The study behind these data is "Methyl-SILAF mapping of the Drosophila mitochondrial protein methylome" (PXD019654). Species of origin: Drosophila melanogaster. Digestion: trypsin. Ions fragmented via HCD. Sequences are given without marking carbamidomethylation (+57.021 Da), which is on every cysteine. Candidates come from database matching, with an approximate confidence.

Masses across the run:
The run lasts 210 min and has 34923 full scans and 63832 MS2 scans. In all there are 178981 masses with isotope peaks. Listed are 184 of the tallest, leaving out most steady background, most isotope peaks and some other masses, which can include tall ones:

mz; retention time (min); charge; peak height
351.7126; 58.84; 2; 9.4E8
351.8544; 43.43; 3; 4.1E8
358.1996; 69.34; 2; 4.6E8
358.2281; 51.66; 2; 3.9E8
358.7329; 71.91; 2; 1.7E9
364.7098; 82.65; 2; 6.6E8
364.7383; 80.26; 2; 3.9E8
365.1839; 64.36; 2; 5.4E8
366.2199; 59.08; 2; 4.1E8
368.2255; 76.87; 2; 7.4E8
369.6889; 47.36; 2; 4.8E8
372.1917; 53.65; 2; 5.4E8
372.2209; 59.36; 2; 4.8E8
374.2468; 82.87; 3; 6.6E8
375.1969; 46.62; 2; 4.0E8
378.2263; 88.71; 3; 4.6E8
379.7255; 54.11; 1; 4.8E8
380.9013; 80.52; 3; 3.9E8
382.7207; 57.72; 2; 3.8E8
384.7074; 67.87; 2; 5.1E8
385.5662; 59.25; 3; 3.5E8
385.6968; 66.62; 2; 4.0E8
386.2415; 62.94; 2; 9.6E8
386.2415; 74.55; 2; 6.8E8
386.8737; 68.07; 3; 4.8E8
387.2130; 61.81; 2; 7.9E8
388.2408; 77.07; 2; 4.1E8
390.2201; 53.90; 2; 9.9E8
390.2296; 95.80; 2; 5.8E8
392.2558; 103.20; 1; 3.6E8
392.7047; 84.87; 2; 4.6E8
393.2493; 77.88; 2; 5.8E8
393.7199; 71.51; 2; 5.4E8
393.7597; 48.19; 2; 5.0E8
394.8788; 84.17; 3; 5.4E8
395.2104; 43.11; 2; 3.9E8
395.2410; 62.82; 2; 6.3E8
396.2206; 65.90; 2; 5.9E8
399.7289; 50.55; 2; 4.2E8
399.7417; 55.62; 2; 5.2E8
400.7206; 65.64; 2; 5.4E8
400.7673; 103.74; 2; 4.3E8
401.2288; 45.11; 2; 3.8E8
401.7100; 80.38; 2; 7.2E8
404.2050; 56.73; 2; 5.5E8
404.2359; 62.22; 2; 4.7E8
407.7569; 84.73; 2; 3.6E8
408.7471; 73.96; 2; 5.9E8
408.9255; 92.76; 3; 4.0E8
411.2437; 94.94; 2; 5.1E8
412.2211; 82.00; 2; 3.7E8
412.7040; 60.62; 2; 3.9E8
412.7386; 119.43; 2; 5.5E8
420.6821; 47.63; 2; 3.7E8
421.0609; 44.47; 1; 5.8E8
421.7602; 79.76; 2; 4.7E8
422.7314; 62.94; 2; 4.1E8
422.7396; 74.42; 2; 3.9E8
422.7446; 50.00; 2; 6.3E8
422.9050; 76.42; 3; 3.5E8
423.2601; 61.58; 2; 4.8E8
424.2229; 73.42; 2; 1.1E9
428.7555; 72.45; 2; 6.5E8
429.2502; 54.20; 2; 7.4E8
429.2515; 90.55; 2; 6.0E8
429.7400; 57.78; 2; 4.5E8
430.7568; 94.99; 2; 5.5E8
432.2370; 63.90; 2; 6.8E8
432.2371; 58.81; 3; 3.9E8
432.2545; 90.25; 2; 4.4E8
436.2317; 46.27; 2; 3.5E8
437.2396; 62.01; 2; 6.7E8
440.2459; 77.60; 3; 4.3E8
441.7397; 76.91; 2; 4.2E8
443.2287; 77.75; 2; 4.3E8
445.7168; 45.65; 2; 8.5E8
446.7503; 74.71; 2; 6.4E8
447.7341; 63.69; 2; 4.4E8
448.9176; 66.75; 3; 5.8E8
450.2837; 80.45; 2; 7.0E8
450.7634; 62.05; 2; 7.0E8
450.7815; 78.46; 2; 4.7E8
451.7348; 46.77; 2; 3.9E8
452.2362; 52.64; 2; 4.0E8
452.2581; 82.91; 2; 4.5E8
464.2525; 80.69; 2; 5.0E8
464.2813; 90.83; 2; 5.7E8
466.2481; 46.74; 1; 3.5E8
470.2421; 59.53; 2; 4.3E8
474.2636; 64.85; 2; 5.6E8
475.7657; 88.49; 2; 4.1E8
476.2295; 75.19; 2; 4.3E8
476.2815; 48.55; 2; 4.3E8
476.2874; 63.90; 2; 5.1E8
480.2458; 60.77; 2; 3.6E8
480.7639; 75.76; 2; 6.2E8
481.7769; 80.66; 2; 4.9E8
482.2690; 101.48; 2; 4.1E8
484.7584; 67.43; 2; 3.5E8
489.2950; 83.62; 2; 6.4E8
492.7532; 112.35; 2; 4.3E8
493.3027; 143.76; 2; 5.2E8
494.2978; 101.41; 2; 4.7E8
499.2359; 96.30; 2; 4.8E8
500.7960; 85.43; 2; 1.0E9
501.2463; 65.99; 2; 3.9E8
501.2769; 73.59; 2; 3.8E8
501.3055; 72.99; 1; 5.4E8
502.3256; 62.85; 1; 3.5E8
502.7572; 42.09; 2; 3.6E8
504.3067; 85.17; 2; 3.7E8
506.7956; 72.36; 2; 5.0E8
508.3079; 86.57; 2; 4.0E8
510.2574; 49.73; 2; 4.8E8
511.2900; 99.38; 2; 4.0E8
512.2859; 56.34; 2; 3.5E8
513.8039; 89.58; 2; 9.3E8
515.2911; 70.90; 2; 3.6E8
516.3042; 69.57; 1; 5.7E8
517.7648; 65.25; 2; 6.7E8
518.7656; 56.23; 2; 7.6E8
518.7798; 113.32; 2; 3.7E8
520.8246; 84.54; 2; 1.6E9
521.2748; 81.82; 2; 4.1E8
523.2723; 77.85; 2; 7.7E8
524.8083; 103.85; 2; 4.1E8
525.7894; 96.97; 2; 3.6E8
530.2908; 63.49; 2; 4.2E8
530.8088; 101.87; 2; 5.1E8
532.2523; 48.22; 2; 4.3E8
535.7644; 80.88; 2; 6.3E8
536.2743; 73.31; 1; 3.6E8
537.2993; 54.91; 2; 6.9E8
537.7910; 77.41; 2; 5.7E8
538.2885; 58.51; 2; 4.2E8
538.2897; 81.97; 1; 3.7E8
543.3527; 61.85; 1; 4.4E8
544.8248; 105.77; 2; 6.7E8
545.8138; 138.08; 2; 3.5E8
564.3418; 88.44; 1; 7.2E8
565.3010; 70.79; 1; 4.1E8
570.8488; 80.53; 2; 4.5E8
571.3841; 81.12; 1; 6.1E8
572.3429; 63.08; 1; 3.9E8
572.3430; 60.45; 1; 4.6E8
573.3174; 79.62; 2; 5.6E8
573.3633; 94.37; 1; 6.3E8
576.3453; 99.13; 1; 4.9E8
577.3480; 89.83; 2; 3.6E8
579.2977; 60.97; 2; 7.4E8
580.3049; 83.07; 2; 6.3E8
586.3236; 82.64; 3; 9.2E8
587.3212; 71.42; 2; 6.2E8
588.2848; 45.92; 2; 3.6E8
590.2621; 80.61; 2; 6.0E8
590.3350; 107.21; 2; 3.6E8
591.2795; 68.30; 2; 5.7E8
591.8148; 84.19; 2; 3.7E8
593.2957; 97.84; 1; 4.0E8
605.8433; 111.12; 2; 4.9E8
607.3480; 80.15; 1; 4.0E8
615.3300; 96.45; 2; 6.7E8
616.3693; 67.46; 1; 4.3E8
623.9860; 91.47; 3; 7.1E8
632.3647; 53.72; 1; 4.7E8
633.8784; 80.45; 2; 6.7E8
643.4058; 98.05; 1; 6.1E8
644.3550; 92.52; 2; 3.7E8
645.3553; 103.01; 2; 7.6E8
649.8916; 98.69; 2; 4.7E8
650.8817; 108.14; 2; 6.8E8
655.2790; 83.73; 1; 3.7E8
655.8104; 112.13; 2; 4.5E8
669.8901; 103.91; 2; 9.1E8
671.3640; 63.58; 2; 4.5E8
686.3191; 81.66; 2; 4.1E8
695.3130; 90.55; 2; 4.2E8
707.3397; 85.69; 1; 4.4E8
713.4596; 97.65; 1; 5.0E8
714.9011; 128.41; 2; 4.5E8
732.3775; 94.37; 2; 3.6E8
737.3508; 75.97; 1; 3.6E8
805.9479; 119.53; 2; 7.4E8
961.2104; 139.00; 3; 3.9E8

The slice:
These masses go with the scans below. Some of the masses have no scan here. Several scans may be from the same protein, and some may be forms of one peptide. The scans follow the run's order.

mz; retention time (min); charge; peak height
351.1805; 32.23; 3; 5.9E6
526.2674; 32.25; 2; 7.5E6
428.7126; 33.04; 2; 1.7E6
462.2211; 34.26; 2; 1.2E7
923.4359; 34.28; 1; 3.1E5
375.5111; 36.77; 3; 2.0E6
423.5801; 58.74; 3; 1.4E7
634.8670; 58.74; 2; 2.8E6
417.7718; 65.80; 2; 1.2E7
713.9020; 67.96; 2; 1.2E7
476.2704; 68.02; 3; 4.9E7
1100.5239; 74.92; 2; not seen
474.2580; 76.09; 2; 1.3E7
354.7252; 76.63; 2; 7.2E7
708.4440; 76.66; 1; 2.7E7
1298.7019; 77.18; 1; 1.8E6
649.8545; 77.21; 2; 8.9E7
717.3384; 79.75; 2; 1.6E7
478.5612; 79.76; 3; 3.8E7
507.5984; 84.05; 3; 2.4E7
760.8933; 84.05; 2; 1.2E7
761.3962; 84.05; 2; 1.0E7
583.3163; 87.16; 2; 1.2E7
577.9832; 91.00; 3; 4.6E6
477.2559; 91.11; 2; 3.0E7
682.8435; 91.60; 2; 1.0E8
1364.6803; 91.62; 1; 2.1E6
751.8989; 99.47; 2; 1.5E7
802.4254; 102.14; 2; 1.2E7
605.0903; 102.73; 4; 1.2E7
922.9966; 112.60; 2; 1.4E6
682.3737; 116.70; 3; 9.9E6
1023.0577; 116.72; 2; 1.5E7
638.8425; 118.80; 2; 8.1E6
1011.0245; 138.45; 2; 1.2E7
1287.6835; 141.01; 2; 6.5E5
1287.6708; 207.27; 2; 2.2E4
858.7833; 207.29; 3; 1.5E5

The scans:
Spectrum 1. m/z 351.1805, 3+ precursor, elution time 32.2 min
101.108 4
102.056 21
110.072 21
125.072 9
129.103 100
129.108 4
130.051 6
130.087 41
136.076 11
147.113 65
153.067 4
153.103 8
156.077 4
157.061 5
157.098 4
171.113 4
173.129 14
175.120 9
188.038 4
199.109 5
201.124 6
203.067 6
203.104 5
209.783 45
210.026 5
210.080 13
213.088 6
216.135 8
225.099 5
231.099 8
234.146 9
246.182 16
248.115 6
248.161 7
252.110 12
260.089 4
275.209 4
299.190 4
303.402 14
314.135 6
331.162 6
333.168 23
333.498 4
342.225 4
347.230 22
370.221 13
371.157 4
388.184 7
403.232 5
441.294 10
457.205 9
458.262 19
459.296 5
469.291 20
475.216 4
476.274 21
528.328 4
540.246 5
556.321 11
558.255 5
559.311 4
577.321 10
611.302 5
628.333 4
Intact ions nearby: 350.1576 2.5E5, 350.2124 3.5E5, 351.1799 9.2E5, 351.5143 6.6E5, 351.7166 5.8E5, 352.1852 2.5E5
Proposed peptides:
  KSDGSTETVK, very strong
Explained peaks: a1 at 101.108, E immonium at 102.056, y1-H2O at 129.103, y1-NH3 at 130.087, y1 at 147.113, b2-NH3 at 199.109, b2 at 216.135, y2 at 246.182, SDG internal at 260.089, b3-NH3 at 314.135, b3 at 331.162, y3 at 347.230, b4-NH3 at 371.157, b4 at 388.184, b5-H2O at 457.205, y4-H2O at 458.262, b5 at 475.216, y4 at 476.274, b6-H2O at 558.255, y5-H2O at 559.311, y5 at 577.321

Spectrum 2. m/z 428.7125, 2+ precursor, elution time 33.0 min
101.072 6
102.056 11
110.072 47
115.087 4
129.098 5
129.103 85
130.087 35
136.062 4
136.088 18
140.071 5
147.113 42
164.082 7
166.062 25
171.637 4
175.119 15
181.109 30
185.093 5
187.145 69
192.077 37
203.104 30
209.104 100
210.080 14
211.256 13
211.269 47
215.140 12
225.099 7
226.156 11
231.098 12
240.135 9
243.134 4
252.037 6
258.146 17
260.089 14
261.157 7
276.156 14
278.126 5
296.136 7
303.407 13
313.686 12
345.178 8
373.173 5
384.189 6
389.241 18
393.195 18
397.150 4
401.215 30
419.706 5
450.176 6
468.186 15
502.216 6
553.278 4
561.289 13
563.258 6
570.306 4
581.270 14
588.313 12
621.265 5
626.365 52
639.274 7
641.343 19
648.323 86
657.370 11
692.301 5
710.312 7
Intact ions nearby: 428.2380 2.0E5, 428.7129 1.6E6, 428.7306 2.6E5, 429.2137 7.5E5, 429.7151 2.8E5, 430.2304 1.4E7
Proposed peptides:
  AHSGDLEK, very strong
Explained peaks: E immonium at 102.056, H immonium at 110.072, y1-H2O at 129.103, y1-NH3 at 130.087, y1 at 147.113, a2 at 181.109, b2 at 209.104, LE-CO internal at 215.140, HS internal at 225.099, LE internal at 243.134, y2-H2O at 258.146, SGD internal at 260.089, y2 at 276.156, b3-H2O at 278.126, b3 at 296.136, SGDL internal at 373.173, y7-H2O^2 at 384.189, y3 at 389.241, y7^2 at 393.195, HSGD internal at 397.150, precursor-H2O^2 at 419.706, b5-H2O at 450.176, b5 at 468.186, a6 at 553.278, y5 at 561.289, b6-H2O at 563.258, b6 at 581.270, y6 at 648.323, b7-H2O at 692.301, b7 at 710.312

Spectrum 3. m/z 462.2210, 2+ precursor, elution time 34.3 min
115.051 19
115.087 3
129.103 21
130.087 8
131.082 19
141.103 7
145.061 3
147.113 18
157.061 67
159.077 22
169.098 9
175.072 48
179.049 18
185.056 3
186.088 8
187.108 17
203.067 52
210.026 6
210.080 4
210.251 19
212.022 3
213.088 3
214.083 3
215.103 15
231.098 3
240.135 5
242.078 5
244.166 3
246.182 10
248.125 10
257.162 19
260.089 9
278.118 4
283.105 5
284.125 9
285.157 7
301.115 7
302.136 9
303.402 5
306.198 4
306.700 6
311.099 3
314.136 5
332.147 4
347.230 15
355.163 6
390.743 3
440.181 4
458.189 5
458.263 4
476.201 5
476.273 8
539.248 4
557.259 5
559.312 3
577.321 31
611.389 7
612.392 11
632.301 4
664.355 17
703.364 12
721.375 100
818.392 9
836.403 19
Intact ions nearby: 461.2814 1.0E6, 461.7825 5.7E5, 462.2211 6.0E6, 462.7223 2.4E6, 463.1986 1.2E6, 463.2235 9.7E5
Relative to scan 1, this peptide measures about 128.09 Da lighter. The peaks in common include scan 1's y1, y2, y3, y4 and y5. Shifted by that mass: scan 1's b3 to 203.067 (b2 here), b4 to 260.089 (b3 here).
Proposed peptides:
  SDGSTETVK, very strong
Explained peaks: y1-H2O at 129.103, y1-NH3 at 130.087, GS internal at 145.061, y1 at 147.113, a2 at 175.072, b2-H2O at 185.056, b2 at 203.067, TE-H2O internal at 213.088, TE internal at 231.098, b3-H2O at 242.078, y2 at 246.182, b3 at 260.089, TET-H2O internal at 314.136, TET internal at 332.147, y3 at 347.230, y4-H2O at 458.263, y4 at 476.273, y5-H2O at 559.312, y5 at 577.321, y6 at 664.355, y7-H2O at 703.364, y7 at 721.375, y8-H2O at 818.392, y8 at 836.403

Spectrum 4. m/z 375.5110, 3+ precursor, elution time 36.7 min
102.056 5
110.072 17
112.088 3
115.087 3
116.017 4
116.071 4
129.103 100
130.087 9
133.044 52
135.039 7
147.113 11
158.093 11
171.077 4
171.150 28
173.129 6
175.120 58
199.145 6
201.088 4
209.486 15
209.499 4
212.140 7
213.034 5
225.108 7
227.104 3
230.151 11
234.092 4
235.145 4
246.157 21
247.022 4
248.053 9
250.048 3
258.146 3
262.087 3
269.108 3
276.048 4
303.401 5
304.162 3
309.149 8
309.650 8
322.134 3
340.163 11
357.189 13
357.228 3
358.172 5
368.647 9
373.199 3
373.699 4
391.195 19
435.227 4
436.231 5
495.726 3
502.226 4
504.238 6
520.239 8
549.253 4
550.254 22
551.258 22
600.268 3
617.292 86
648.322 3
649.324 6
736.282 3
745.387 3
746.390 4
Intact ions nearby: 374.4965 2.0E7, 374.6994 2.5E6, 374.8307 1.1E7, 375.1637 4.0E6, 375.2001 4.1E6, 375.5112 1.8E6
Compared with scan 2, the neutral mass is about 268.10 Da heavier. Recurring here: scan 2's y1 and y6. Shifted by that mass: scan 2's b5 to 736.282 (b7 here).
Proposed peptides:
  HMAHSGDLEK, weak
Explained peaks: E immonium at 102.056, H immonium at 110.072, y1-H2O at 129.103, y1-NH3 at 130.087, y1 at 147.113, y2-H2O at 258.146, b2 at 269.108, b3-H2O at 322.134, b7^2 at 368.647, y6 at 648.322, b7 at 736.282

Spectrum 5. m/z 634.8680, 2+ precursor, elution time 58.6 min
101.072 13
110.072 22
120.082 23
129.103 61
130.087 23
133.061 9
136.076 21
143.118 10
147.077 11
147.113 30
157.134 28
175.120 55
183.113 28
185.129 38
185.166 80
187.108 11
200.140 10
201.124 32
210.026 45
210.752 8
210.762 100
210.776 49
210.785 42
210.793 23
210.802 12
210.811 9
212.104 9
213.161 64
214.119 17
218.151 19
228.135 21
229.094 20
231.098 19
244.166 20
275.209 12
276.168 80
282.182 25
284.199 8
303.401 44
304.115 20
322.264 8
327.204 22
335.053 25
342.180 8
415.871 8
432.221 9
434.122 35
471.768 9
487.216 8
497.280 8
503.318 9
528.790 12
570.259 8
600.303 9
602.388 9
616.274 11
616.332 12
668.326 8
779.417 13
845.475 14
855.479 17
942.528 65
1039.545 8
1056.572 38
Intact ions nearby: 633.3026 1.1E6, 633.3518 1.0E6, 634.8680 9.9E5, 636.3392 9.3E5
Proposed peptides:
  IVNPNEVEVKK, very strong
Explained peaks: y1-H2O at 129.103, y1-NH3 at 130.087, y1 at 147.113, a2 at 185.166, b2 at 213.161, y2 at 275.209, b3 at 327.204, y8^2 at 471.768, y4 at 503.318, y9^2 at 528.790, y5 at 602.388, PNEVEV internal at 668.326, y7 at 845.475, y8 at 942.528, y9-NH3 at 1039.545, y9 at 1056.572

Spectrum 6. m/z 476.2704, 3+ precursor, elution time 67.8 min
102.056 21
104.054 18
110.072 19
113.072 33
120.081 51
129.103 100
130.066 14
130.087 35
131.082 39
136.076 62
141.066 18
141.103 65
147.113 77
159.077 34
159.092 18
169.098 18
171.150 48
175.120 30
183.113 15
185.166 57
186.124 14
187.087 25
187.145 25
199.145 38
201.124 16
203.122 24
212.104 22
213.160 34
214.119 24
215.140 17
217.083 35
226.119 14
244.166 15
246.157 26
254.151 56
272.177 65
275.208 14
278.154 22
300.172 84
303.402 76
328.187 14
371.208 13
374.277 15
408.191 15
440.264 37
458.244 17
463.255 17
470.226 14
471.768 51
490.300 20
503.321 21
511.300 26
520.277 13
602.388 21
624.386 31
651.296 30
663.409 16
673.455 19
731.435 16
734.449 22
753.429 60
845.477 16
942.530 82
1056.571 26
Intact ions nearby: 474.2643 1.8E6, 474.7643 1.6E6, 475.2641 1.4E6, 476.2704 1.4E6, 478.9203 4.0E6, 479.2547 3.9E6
Relative to scan 5, the neutral mass is about 158.07 Da heavier. The peaks in common include scan 5's y1, y2, y4, y5, y7, y8, y8^2 and y9.
Proposed peptides:
  GTIVNPNEVEVKK, very strong
Explained peaks: E immonium at 102.056, y1-H2O at 129.103, y1-NH3 at 130.087, a2 at 131.082, b2-H2O at 141.066, y1 at 147.113, b2 at 159.077, a3 at 244.166, b3-H2O at 254.151, y2 at 275.208, VEV internal at 328.187, y3 at 374.277, y8-NH3^2 at 463.255, y8^2 at 471.768, y4 at 503.321, y9-NH3^2 at 520.277, y5 at 602.388, y6 at 731.435, y7 at 845.477, y8 at 942.530, y9 at 1056.571

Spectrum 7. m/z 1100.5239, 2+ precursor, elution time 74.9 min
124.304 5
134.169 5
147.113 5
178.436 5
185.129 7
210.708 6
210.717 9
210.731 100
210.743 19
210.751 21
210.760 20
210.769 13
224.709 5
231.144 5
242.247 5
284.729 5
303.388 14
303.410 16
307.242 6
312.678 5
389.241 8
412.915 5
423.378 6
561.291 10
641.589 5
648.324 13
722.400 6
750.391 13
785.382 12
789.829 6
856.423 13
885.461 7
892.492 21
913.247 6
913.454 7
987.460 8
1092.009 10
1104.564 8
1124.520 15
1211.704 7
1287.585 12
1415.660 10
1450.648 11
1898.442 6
Against scan 2, this peptide measures about 1343.62 Da heavier. Recurring here: that scan's y1, y3, y5 and y6.
Proposed peptides:
  ALLNNSHYYHMAHSGDLEK, very strong
Explained peaks: y1 at 147.113, b2 at 185.129, y3 at 389.241, y5 at 561.291, y6 at 648.324, a7 at 722.400, b7 at 750.391, y7 at 785.382, y8 at 856.423, a8 at 885.461, b8 at 913.454, y9 at 987.460, precursor-NH3^2 at 1092.009, y10 at 1124.520, y11 at 1287.585, b12 at 1415.660, y12 at 1450.648

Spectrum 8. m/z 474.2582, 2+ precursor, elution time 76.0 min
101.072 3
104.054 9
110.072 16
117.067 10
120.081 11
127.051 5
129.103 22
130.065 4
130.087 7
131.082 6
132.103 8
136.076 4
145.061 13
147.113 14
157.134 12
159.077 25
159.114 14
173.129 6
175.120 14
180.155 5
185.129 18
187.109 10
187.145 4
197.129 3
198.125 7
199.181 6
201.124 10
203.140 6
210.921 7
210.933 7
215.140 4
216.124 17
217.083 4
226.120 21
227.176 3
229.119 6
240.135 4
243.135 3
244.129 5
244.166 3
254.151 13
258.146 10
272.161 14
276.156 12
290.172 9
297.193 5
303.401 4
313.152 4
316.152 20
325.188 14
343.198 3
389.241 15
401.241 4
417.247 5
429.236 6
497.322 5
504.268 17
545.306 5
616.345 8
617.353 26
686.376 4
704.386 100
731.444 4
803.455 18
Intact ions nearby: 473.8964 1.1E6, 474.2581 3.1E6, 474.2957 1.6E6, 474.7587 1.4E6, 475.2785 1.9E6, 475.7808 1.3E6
Proposed peptides:
  GSVSLDLEK, very strong
Explained peaks: a2 at 117.067, b2-H2O at 127.051, y1-H2O at 129.103, y1-NH3 at 130.087, b2 at 145.061, y1 at 147.113, SV-CO internal at 159.114, SL-CO internal at 173.129, SV internal at 187.109, SL internal at 201.124, LE-CO internal at 215.140, b3-H2O at 226.120, LD internal at 229.119, LE internal at 243.135, b3 at 244.129, y2-H2O at 258.146, y2 at 276.156, b4-H2O at 313.152, SLD internal at 316.152, y3 at 389.241, SLDL internal at 429.236, y4 at 504.268, y5 at 617.353, y6-H2O at 686.376, y6 at 704.386, y7 at 803.455

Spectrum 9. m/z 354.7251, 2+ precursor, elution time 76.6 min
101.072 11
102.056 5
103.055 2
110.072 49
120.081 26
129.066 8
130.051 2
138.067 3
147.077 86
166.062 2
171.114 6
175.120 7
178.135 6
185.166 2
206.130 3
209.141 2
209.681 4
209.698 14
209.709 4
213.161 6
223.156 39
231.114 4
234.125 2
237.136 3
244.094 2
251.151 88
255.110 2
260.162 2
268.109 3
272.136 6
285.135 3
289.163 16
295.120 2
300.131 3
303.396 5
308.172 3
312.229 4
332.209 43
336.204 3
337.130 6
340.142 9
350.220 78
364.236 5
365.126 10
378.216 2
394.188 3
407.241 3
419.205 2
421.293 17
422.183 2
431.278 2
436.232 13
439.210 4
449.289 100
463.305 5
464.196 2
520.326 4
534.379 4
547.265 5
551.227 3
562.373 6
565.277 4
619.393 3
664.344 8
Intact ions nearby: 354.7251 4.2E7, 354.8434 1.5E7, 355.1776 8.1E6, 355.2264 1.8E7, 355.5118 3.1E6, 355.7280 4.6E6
Proposed peptides:
  HLVVIGA, strong
Explained peaks: H immonium at 110.072, y2-H2O at 129.066, y2 at 147.077, IG internal at 171.114, LV-CO internal at 185.166, LV internal at 213.161, a2 at 223.156, b2 at 251.151, y3 at 260.162, LVV internal at 312.229, b3-H2O at 332.209, b3 at 350.220, a4 at 421.293, b4-H2O at 431.278, b4 at 449.289, a5 at 534.379, b5 at 562.373, b6 at 619.393

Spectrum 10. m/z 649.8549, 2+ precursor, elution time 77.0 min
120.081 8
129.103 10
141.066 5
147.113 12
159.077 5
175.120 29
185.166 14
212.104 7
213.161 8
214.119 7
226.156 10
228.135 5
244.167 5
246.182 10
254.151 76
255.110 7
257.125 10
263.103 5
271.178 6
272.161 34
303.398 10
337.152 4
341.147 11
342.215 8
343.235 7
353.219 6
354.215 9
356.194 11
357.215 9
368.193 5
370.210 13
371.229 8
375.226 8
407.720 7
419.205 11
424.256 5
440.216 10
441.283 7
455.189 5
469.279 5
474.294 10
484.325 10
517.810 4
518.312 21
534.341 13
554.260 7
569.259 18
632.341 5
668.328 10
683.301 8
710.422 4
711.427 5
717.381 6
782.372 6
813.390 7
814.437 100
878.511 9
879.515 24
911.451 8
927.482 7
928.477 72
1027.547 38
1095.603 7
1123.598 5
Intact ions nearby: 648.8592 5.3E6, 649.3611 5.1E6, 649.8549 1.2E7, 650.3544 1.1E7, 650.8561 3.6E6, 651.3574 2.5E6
Relative to scan 6, this peptide measures about 128.09 Da lighter. Shared peaks include that scan's b2 and y1. Moved by the same mass: scan 6's y3 to 246.182 (y2 here), y4 to 375.226 (y3 here), y5 to 474.294 (y4 here), y7 to 717.381 (y6 here), y8 to 814.437 (y7 here).
Proposed peptides:
  GTIVNPNEVEVK, very strong
Explained peaks: y1-H2O at 129.103, b2-H2O at 141.066, y1 at 147.113, b2 at 159.077, IV-CO internal at 185.166, NP internal at 212.104, IV internal at 213.161, VN internal at 214.119, a3 at 244.167, y2 at 246.182, b3-H2O at 254.151, b3 at 272.161, PNE internal at 341.147, a4 at 343.235, b4-H2O at 353.219, y3-H2O at 357.215, b4 at 371.229, y3 at 375.226, y7^2 at 407.720, IVNP internal at 424.256, PNEV internal at 440.216, NPNE internal at 455.189, y4 at 474.294, PNEVE internal at 569.259, PNEVEV internal at 668.328, y6 at 717.381, y7 at 814.437, y8-NH3 at 911.451, y8 at 928.477, y9 at 1027.547, y10-NH3 at 1123.598

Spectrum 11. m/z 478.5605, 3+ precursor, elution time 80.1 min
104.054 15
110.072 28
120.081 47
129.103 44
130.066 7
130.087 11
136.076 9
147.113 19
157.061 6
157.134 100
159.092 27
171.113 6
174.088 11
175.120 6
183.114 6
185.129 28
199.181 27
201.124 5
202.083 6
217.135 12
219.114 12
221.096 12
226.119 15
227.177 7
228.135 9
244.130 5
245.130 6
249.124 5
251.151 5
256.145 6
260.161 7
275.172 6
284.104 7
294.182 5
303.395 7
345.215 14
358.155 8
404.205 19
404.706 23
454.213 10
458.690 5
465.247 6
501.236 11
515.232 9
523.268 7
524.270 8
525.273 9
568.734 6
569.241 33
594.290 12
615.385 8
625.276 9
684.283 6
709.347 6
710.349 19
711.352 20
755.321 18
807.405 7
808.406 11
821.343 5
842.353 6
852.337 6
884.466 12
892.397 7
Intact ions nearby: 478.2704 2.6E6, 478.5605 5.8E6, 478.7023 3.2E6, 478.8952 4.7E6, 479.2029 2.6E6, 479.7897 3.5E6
Compared with scan 7, the neutral mass is about 766.37 Da lighter. The peaks in common include scan 7's b2. Shifted by that mass: that scan's y10 to 358.155 (y3 here), y12 to 684.283 (y5 here).
Proposed peptides:
  ALLNNSHYYHMA, strong
Explained peaks: M immonium at 104.054, H immonium at 110.072, Y immonium at 136.076, a2 at 157.134, b2 at 185.129, y2 at 221.096, y3 at 358.155, y9^2 at 568.734, y10^2 at 625.276, y5 at 684.283, y6 at 821.343

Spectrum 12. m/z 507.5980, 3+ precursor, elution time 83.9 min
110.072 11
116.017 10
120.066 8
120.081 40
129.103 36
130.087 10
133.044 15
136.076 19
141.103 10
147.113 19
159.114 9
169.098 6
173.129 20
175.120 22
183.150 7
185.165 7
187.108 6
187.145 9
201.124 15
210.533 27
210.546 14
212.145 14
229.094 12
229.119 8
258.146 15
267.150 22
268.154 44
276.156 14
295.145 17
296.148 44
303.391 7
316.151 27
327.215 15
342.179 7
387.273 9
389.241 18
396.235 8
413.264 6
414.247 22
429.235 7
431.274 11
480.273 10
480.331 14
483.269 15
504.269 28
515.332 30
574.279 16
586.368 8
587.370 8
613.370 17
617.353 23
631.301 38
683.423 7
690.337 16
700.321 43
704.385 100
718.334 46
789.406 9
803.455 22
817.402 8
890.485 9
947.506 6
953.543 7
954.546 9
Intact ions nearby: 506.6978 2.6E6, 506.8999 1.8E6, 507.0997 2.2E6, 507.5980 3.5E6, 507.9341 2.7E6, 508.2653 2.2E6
Compared with scan 8, this peptide measures about 573.27 Da heavier. Recurring here: that scan's y1, y2, y3, y4, y5, y6 and y7. Shifted by that mass: that scan's b2 to 718.334 (b7 here), b3 to 817.402 (b8 here).
Proposed peptides:
  RGISCGSVSLDLEK, very strong
Explained peaks: y1-H2O at 129.103, y1-NH3 at 130.087, C(cam) immonium at 133.044, y1 at 147.113, SV-CO internal at 159.114, SV-H2O internal at 169.098, IS-CO internal at 173.129, SV internal at 187.108, IS internal at 201.124, LD internal at 229.119, y2-H2O at 258.146, y2 at 276.156, b6^2 at 316.151, b3 at 327.215, y3 at 389.241, b4-H2O at 396.235, b4 at 414.247, SLDL internal at 429.235, y4 at 504.269, b5 at 574.279, y5 at 617.353, b6 at 631.301, a7 at 690.337, b7-H2O at 700.321, y6 at 704.385, b7 at 718.334, a8 at 789.406, y7 at 803.455, b8 at 817.402, y8 at 890.485, y9 at 947.506

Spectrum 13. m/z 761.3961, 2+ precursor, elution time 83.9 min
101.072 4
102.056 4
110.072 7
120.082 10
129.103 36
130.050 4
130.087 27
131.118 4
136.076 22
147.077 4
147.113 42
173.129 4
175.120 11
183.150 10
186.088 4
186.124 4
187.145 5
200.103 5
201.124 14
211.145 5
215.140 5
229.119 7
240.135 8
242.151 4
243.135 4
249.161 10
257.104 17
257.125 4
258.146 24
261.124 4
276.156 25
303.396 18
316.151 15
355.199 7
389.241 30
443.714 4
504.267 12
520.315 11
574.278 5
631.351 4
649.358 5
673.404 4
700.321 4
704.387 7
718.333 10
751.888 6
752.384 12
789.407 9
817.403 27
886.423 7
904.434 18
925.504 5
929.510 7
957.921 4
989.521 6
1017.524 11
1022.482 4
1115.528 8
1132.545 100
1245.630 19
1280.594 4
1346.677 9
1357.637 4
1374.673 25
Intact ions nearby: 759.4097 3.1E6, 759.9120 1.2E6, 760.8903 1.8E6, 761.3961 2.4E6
Proposed peptides:
  RGISCGSVSLDLEK selected as M+1, very strong
Explained peaks: E immonium at 102.056, y1-H2O at 129.103, y1-NH3 at 130.087, y1 at 147.113, IS-CO internal at 173.129, IS internal at 201.124, LE-CO internal at 215.140, LD internal at 229.119, LE internal at 243.135, y2-H2O at 258.146, y2 at 276.156, SLD internal at 316.151, y3 at 389.241, b9-H2O^2 at 443.714, y4 at 504.267, b5 at 574.278, b7-H2O at 700.321, y6 at 704.387, b7 at 718.333, precursor-H2O^2 at 751.888, precursor-NH3^2 at 752.384, a8 at 789.407, b8 at 817.403, b9-H2O at 886.423, b9 at 904.434, a10 at 989.521, b10 at 1017.524, b11-NH3 at 1115.528, b11 at 1132.545, b12 at 1245.630, y13-H2O at 1346.677, b13-NH3 at 1357.637, b13 at 1374.673

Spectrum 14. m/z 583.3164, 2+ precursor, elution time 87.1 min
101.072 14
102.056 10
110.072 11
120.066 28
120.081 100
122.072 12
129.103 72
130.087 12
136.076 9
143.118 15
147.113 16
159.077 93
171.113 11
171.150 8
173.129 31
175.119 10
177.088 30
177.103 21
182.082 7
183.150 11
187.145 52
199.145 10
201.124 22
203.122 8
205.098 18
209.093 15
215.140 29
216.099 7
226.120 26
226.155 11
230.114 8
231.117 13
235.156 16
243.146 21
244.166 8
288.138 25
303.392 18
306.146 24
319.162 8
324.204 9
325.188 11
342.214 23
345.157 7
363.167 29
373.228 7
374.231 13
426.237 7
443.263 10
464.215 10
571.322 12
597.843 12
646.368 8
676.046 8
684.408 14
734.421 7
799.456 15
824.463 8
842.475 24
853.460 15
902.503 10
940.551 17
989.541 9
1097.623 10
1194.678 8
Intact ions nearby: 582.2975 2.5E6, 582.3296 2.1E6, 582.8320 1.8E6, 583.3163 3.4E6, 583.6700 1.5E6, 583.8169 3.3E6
Proposed peptides:
  NKVTQLTGFGT, very strong
Explained peaks: Q immonium at 101.072, y1-H2O at 102.056, y1 at 120.066, F immonium at 120.081, y2-H2O at 159.077, VT-CO internal at 173.129, y2 at 177.088, GF-CO internal at 177.103, LT-CO internal at 187.145, VT internal at 201.124, GF internal at 205.098, LT internal at 215.140, b2-NH3 at 226.120, TQ internal at 230.114, b2 at 243.146, y3-H2O at 306.146, b3-H2O at 324.204, b3-NH3 at 325.188, b3 at 342.214, y4-H2O at 363.167, b4-NH3 at 426.237, b4 at 443.263, y5-H2O at 464.215, b5 at 571.322, b6 at 684.408, b8-H2O at 824.463, b8 at 842.475, b9 at 989.541

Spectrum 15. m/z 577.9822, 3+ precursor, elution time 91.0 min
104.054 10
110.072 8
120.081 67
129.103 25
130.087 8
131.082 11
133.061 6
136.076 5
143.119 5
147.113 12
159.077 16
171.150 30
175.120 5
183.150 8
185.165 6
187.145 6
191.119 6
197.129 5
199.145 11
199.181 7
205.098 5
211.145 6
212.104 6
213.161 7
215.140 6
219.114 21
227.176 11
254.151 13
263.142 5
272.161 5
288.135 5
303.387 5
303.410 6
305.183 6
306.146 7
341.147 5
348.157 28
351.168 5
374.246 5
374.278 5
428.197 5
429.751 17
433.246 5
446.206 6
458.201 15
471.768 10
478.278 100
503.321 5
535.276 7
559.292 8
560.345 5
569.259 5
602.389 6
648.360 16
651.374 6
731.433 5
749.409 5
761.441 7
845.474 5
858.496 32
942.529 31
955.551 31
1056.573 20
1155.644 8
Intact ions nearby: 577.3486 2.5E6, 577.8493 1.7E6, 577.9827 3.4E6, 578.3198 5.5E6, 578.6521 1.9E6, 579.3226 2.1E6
Against scan 6, the neutral mass is about 305.14 Da heavier. Recurring here: scan 6's y3, y4, y5, y6, y7, y8, y8^2 and y9.
Proposed peptides:
  TGFGTIVNPNEVEVKK, very strong
Explained peaks: F immonium at 120.081, y1-H2O at 129.103, y1-NH3 at 130.087, a2 at 131.082, y1 at 147.113, b2 at 159.077, GTI-H2O internal at 254.151, GTI internal at 272.161, b3-H2O at 288.135, b3 at 306.146, PNE internal at 341.147, y3 at 374.278, b5-H2O at 446.206, y8^2 at 471.768, y4 at 503.321, b6-H2O at 559.292, PNEVE internal at 569.259, y5 at 602.389, y6 at 731.433, y7 at 845.474, y8 at 942.529, y9 at 1056.573, y10 at 1155.644

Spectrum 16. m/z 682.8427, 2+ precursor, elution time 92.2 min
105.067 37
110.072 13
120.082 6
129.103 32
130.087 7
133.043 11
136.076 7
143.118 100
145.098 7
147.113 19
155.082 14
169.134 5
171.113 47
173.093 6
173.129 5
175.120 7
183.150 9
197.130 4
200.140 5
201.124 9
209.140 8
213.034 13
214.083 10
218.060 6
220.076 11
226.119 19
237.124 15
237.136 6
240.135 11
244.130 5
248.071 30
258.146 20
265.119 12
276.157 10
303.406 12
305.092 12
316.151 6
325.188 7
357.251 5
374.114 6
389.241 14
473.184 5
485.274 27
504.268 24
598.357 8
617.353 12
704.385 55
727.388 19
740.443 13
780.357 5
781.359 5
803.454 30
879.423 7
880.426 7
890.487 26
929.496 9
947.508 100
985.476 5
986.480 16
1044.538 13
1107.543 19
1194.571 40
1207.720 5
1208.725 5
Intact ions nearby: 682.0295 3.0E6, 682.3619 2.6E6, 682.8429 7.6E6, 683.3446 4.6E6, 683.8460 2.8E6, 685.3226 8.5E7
Against scan 12, this peptide measures about 156.10 Da lighter. Shared peaks include scan 12's y2, y3, y4, y5, y6, y7, y8 and y9. Moved by the same mass: scan 12's b3 to 171.113 (b2 here), b4 to 258.146 (b3 here).
Proposed peptides:
  GISCGSVSLDLEK, very strong
Explained peaks: y1-H2O at 129.103, y1-NH3 at 130.087, C(cam) immonium at 133.043, a2 at 143.118, y1 at 147.113, b2 at 171.113, IS-CO internal at 173.129, IS internal at 201.124, CG internal at 218.060, SC-CO internal at 220.076, GSV-H2O internal at 226.119, b3-H2O at 240.135, GSV internal at 244.130, SC internal at 248.071, b3 at 258.146, y2 at 276.157, SCG internal at 305.092, SLD internal at 316.151, y3 at 389.241, y4 at 504.268, y5 at 617.353, y6 at 704.385, y7 at 803.454, y8 at 890.487, y9-H2O at 929.496, y9 at 947.508, y10 at 1107.543, y11 at 1194.571

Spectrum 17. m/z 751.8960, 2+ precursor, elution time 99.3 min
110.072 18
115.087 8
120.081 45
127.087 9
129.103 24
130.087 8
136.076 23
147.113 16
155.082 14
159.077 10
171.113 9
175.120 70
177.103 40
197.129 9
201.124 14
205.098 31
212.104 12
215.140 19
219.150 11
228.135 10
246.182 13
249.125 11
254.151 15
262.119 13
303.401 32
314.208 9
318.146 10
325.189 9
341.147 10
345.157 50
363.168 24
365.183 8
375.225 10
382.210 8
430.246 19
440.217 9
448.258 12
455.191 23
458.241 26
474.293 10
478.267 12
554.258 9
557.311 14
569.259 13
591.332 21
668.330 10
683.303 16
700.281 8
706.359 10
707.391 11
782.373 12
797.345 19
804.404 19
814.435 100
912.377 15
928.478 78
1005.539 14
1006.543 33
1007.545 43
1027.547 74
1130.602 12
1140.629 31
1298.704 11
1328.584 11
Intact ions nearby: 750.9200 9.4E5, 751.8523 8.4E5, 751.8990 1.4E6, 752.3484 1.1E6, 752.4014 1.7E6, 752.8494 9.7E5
Compared with scan 10, this peptide measures about 204.08 Da heavier. The peaks in common include that scan's y1, y2, y3, y4, y7, y8 and y9. Moved by the same mass: that scan's b2 to 363.168 (b4 here).
Proposed peptides:
  GFGTIVNPNEVEVK, very strong
Explained peaks: F immonium at 120.081, y1-H2O at 129.103, y1-NH3 at 130.087, y1 at 147.113, GT internal at 159.077, a2 at 177.103, TI-H2O internal at 197.129, b2 at 205.098, NP internal at 212.104, TI internal at 215.140, y2 at 246.182, b3 at 262.119, TIV internal at 314.208, PNE internal at 341.147, b4-H2O at 345.157, b4 at 363.168, y3 at 375.225, PNEV internal at 440.217, NPNE internal at 455.191, b5-H2O at 458.241, y4 at 474.293, b6-H2O at 557.311, PNEVE internal at 569.259, PNEVEV internal at 668.330, y7 at 814.435, y8 at 928.478, y9 at 1027.547, y10 at 1140.629, y12 at 1298.704

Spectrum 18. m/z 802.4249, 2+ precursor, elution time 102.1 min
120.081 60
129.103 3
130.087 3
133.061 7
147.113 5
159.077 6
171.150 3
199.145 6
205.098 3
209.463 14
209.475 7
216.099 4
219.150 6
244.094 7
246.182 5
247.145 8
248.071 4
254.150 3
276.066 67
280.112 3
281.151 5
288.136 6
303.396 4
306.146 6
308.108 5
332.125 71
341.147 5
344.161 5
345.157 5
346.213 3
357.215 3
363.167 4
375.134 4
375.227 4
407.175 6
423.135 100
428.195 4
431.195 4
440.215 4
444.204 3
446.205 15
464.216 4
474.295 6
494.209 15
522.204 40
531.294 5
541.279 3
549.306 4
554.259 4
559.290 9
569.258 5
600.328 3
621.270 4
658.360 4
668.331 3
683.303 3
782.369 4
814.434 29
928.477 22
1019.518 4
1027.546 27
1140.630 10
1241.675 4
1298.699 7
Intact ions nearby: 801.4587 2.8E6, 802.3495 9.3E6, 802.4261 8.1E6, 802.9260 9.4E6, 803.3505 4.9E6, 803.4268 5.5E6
Against scan 17, this peptide measures about 101.06 Da heavier. Recurring here: that scan's y2, y3, y4, y7, y8, y9, y10 and y12. Shifted by that mass: that scan's b3 to 363.167 (b4 here), b4 to 464.216 (b5 here).
Proposed peptides:
  TGFGTIVNPNEVEVK, very strong
Explained peaks: F immonium at 120.081, y1-H2O at 129.103, y1-NH3 at 130.087, y1 at 147.113, b2 at 159.077, y2 at 246.182, b3-H2O at 288.136, b3 at 306.146, PNE internal at 341.147, b4-H2O at 345.157, y3-H2O at 357.215, b4 at 363.167, y3 at 375.227, PNEV internal at 440.215, b5-H2O at 446.205, b5 at 464.216, y4 at 474.295, b6-H2O at 559.290, PNEVE internal at 569.258, b7-H2O at 658.360, PNEVEV internal at 668.331, y7 at 814.434, y8 at 928.477, y9 at 1027.546, y10 at 1140.630, y11 at 1241.675, y12 at 1298.699

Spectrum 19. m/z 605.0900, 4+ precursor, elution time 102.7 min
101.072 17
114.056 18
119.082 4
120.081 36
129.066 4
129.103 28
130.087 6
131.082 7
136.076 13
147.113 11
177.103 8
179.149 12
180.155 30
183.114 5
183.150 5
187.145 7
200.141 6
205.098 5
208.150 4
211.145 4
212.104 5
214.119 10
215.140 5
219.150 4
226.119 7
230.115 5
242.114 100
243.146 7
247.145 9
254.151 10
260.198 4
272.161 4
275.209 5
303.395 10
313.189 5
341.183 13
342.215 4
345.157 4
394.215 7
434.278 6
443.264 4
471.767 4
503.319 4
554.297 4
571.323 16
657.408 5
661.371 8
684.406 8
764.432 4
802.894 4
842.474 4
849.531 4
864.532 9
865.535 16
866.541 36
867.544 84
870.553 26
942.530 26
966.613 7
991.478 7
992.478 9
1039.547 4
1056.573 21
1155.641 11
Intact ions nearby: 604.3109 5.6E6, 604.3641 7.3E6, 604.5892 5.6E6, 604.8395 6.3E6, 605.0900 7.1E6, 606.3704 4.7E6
Proposed peptides:
  NKVTQLTGFGTIVNPNEVEVKK selected as M+2, very strong
Explained peaks: Q immonium at 101.072, F immonium at 120.081, y1-H2O at 129.103, y1-NH3 at 130.087, y1 at 147.113, b2-NH3 at 226.119, b2 at 243.146, LTG-H2O internal at 254.151, LTG internal at 272.161, y2 at 275.209, b3 at 342.215, b4 at 443.264, y8^2 at 471.767, y4 at 503.319, b5-NH3 at 554.297, b5 at 571.323, b6 at 684.406, b8 at 842.474, y8 at 942.530, y9-NH3 at 1039.547, y9 at 1056.573, y10 at 1155.641

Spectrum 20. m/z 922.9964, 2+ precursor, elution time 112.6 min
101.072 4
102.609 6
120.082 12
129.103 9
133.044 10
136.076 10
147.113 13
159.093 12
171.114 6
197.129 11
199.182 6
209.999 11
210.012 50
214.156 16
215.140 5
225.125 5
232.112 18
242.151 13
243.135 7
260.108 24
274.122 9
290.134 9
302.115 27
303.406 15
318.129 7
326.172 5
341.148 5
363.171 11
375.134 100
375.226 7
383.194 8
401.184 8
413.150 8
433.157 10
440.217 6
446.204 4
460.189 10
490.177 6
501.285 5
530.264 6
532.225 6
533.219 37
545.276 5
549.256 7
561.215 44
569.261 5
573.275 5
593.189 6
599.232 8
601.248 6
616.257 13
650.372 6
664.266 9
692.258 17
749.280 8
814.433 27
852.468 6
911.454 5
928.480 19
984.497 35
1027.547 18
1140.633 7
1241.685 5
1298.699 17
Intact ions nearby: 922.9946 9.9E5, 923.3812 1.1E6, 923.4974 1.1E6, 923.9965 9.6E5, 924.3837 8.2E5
Relative to scan 18, the neutral mass is about 241.14 Da heavier. Recurring here: scan 18's y1, y3, y7, y8, y9, y10, y11 and y12.
Proposed peptides:
  QLTGFGTIVNPNEVEVK, very strong
Explained peaks: a1 at 101.072, F immonium at 120.082, y1-H2O at 129.103, y1 at 147.113, a2 at 214.156, b2-NH3 at 225.125, b2 at 242.151, b3-NH3 at 326.172, PNE internal at 341.148, TGFG internal at 363.171, y3 at 375.226, b4-NH3 at 383.194, PNEV internal at 440.217, b5-NH3 at 530.264, PNEVE internal at 569.261, y7 at 814.433, y8-NH3 at 911.454, y8 at 928.480, y9 at 1027.547, y10 at 1140.633, y11 at 1241.685, y12 at 1298.699

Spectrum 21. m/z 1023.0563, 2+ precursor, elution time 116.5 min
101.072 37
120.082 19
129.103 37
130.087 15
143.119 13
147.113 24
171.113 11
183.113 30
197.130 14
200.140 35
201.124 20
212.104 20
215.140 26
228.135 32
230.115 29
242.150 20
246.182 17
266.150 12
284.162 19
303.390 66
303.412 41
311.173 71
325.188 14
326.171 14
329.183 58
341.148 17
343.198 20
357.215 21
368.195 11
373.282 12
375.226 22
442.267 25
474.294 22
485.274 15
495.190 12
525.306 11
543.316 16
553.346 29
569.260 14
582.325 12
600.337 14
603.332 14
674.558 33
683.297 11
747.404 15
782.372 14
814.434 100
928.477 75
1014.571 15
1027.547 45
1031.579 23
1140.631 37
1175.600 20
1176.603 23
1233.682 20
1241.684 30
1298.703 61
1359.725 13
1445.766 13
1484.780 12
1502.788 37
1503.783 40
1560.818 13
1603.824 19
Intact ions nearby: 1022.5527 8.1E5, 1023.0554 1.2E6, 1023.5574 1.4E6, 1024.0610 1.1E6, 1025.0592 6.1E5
Compared with scan 20, this peptide measures about 200.12 Da heavier. Shared peaks include scan 20's y1, y3, y7, y8, y9, y10, y11 and y12. Moved by the same mass: that scan's b2 to 442.267 (b4 here).
Proposed peptides:
  VTQLTGFGTIVNPNEVEVK, very strong
Explained peaks: Q immonium at 101.072, F immonium at 120.082, y1-H2O at 129.103, y1-NH3 at 130.087, y1 at 147.113, b2-H2O at 183.113, LT-H2O internal at 197.130, b2 at 201.124, NP internal at 212.104, LT internal at 215.140, TQ internal at 230.115, QL internal at 242.150, y2 at 246.182, b3-H2O at 311.173, TQL-H2O internal at 325.188, b3 at 329.183, PNE internal at 341.148, TQL internal at 343.198, y3-H2O at 357.215, y3 at 375.226, b4 at 442.267, y4 at 474.294, b5-H2O at 525.306, b5 at 543.316, PNEVE internal at 569.260, b6-H2O at 582.325, b6 at 600.337, y5 at 603.332, b7 at 747.404, y7 at 814.434, y8 at 928.477, y9 at 1027.547, y10 at 1140.631, y11 at 1241.684, y12 at 1298.703, y13 at 1445.766, y14-H2O at 1484.780, y14 at 1502.788, y14 isotope at 1503.783

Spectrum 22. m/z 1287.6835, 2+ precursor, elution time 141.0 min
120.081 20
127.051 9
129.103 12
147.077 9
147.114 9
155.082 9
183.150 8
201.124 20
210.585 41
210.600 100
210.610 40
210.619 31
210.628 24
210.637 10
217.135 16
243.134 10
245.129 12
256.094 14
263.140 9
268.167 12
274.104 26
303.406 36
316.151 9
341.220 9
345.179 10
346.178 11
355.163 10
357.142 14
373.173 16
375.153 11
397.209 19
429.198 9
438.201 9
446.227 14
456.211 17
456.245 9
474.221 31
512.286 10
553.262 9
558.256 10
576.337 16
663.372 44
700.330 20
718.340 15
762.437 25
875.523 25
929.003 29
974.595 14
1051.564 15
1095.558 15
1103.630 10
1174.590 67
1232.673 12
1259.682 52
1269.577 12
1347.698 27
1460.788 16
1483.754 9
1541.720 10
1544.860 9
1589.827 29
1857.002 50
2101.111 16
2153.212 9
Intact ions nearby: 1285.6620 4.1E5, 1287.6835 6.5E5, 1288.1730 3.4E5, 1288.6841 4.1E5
Proposed peptides:
  GSEVTPFPGIEIDEEVIVSSTGALK, strong
Explained peaks: F immonium at 120.081, b2-H2O at 127.051, y1-H2O at 129.103, y1 at 147.114, PG internal at 155.082, VT internal at 201.124, PF-CO internal at 217.135, IE internal at 243.134, PF internal at 245.129, b3-H2O at 256.094, PGI internal at 268.167, b3 at 274.104, SEV internal at 316.151, a4 at 345.179, TPF internal at 346.178, b4-H2O at 355.163, b4 at 373.173, PGIE internal at 397.209, a5 at 446.227, b5-H2O at 456.211, b5 at 474.221, PFPGI internal at 512.286, b6-H2O at 553.262, y6 at 576.337, y7 at 663.372, b7-H2O at 700.330, b7 at 718.340, y8 at 762.437, y9 at 875.523, y18^2 at 929.003, y10 at 974.595, y11 at 1103.630, y12 at 1232.673, y13 at 1347.698, y14 at 1460.788, y15 at 1589.827, y18 at 1857.002, y20 at 2101.111

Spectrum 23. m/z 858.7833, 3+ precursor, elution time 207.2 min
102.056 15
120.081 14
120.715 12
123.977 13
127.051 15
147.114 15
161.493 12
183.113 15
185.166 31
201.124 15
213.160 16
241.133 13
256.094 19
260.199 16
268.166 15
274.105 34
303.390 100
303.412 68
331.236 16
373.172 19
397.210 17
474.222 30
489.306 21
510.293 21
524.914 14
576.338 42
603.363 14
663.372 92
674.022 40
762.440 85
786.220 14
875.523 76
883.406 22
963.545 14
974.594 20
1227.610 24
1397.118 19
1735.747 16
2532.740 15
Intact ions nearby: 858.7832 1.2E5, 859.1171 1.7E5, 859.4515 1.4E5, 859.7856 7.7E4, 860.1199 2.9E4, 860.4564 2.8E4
The same neutral mass as scan 22, at another charge, but 66 min later. Shared peaks include that scan's b4, b5, y1, y6, y7, y8, y9 and y10.
Proposed peptides:
  GSEVTPFPGIEIDEEVIVSSTGALK, very strong
Explained peaks: E immonium at 102.056, F immonium at 120.081, b2-H2O at 127.051, y1 at 147.114, VT-H2O internal at 183.113, VI-CO internal at 185.166, VT internal at 201.124, VI internal at 213.160, b3-H2O at 256.094, y2 at 260.199, PGI internal at 268.166, b3 at 274.105, y3 at 331.236, b4 at 373.172, PGIE internal at 397.210, b5 at 474.222, y5 at 489.306, PGIEI internal at 510.293, y6 at 576.338, y7 at 663.372, y8 at 762.440, y9 at 875.523, y10 at 974.594

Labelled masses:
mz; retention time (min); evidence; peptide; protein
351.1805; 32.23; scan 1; KSDGSTETVK; Dld
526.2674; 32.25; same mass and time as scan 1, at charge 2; KSDGSTETVK; Dld
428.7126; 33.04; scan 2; AHSGDLEK; Dld
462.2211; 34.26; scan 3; SDGSTETVK; Dld
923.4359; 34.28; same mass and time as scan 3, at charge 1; SDGSTETVK; Dld
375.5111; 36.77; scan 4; HMAHSGDLEK (uncertain); Dld, if the peptide is right
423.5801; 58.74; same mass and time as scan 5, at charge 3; IVNPNEVEVKK; Dld
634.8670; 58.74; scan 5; IVNPNEVEVKK; Dld
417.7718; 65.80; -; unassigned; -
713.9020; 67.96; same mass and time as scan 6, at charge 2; GTIVNPNEVEVKK; Dld
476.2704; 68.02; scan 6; GTIVNPNEVEVKK; Dld
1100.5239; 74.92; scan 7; ALLNNSHYYHMAHSGDLEK; Dld
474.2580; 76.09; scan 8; GSVSLDLEK; Dld
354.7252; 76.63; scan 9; HLVVIGA; Dld
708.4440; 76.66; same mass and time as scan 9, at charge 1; HLVVIGA; Dld
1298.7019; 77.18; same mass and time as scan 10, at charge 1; GTIVNPNEVEVK; Dld
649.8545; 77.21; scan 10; GTIVNPNEVEVK; Dld
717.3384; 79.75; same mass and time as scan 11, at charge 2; ALLNNSHYYHMA; Dld
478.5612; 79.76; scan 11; ALLNNSHYYHMA; Dld
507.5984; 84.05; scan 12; RGISCGSVSLDLEK; Dld
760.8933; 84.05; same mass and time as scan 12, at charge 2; RGISCGSVSLDLEK; Dld
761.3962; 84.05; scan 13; RGISCGSVSLDLEK selected as M+1; Dld
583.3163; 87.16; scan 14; NKVTQLTGFGT; Dld
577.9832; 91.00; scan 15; TGFGTIVNPNEVEVKK; Dld
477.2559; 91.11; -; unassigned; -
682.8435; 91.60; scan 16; GISCGSVSLDLEK; Dld
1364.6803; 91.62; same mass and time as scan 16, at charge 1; GISCGSVSLDLEK; Dld
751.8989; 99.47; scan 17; GFGTIVNPNEVEVK; Dld
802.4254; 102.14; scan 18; TGFGTIVNPNEVEVK; Dld
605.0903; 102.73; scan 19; NKVTQLTGFGTIVNPNEVEVKK selected as M+2; Dld
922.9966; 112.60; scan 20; QLTGFGTIVNPNEVEVK; Dld
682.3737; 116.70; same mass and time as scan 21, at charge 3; VTQLTGFGTIVNPNEVEVK; Dld
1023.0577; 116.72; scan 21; VTQLTGFGTIVNPNEVEVK; Dld
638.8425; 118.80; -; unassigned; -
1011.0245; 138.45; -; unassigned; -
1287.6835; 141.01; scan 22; GSEVTPFPGIEIDEEVIVSSTGALK; Dld
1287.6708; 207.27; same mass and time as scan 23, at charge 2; GSEVTPFPGIEIDEEVIVSSTGALK; Dld
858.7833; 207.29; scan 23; GSEVTPFPGIEIDEEVIVSSTGALK; Dld

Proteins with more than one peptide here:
- Scans 1, 2, 3, 5, 6, 7, 8, 9, 10, 11, 12, 13, 14, 15, 16, 17, 18, 19, 20, 21, 22 and 23: 20 peptides of Dihydrolipoyl dehydrogenase (Dld, Q9VVL7). These scans cover residues 86-118, 141-171, 180-204 and 211-217 of its 504 residues. Scan 4 may belong here too.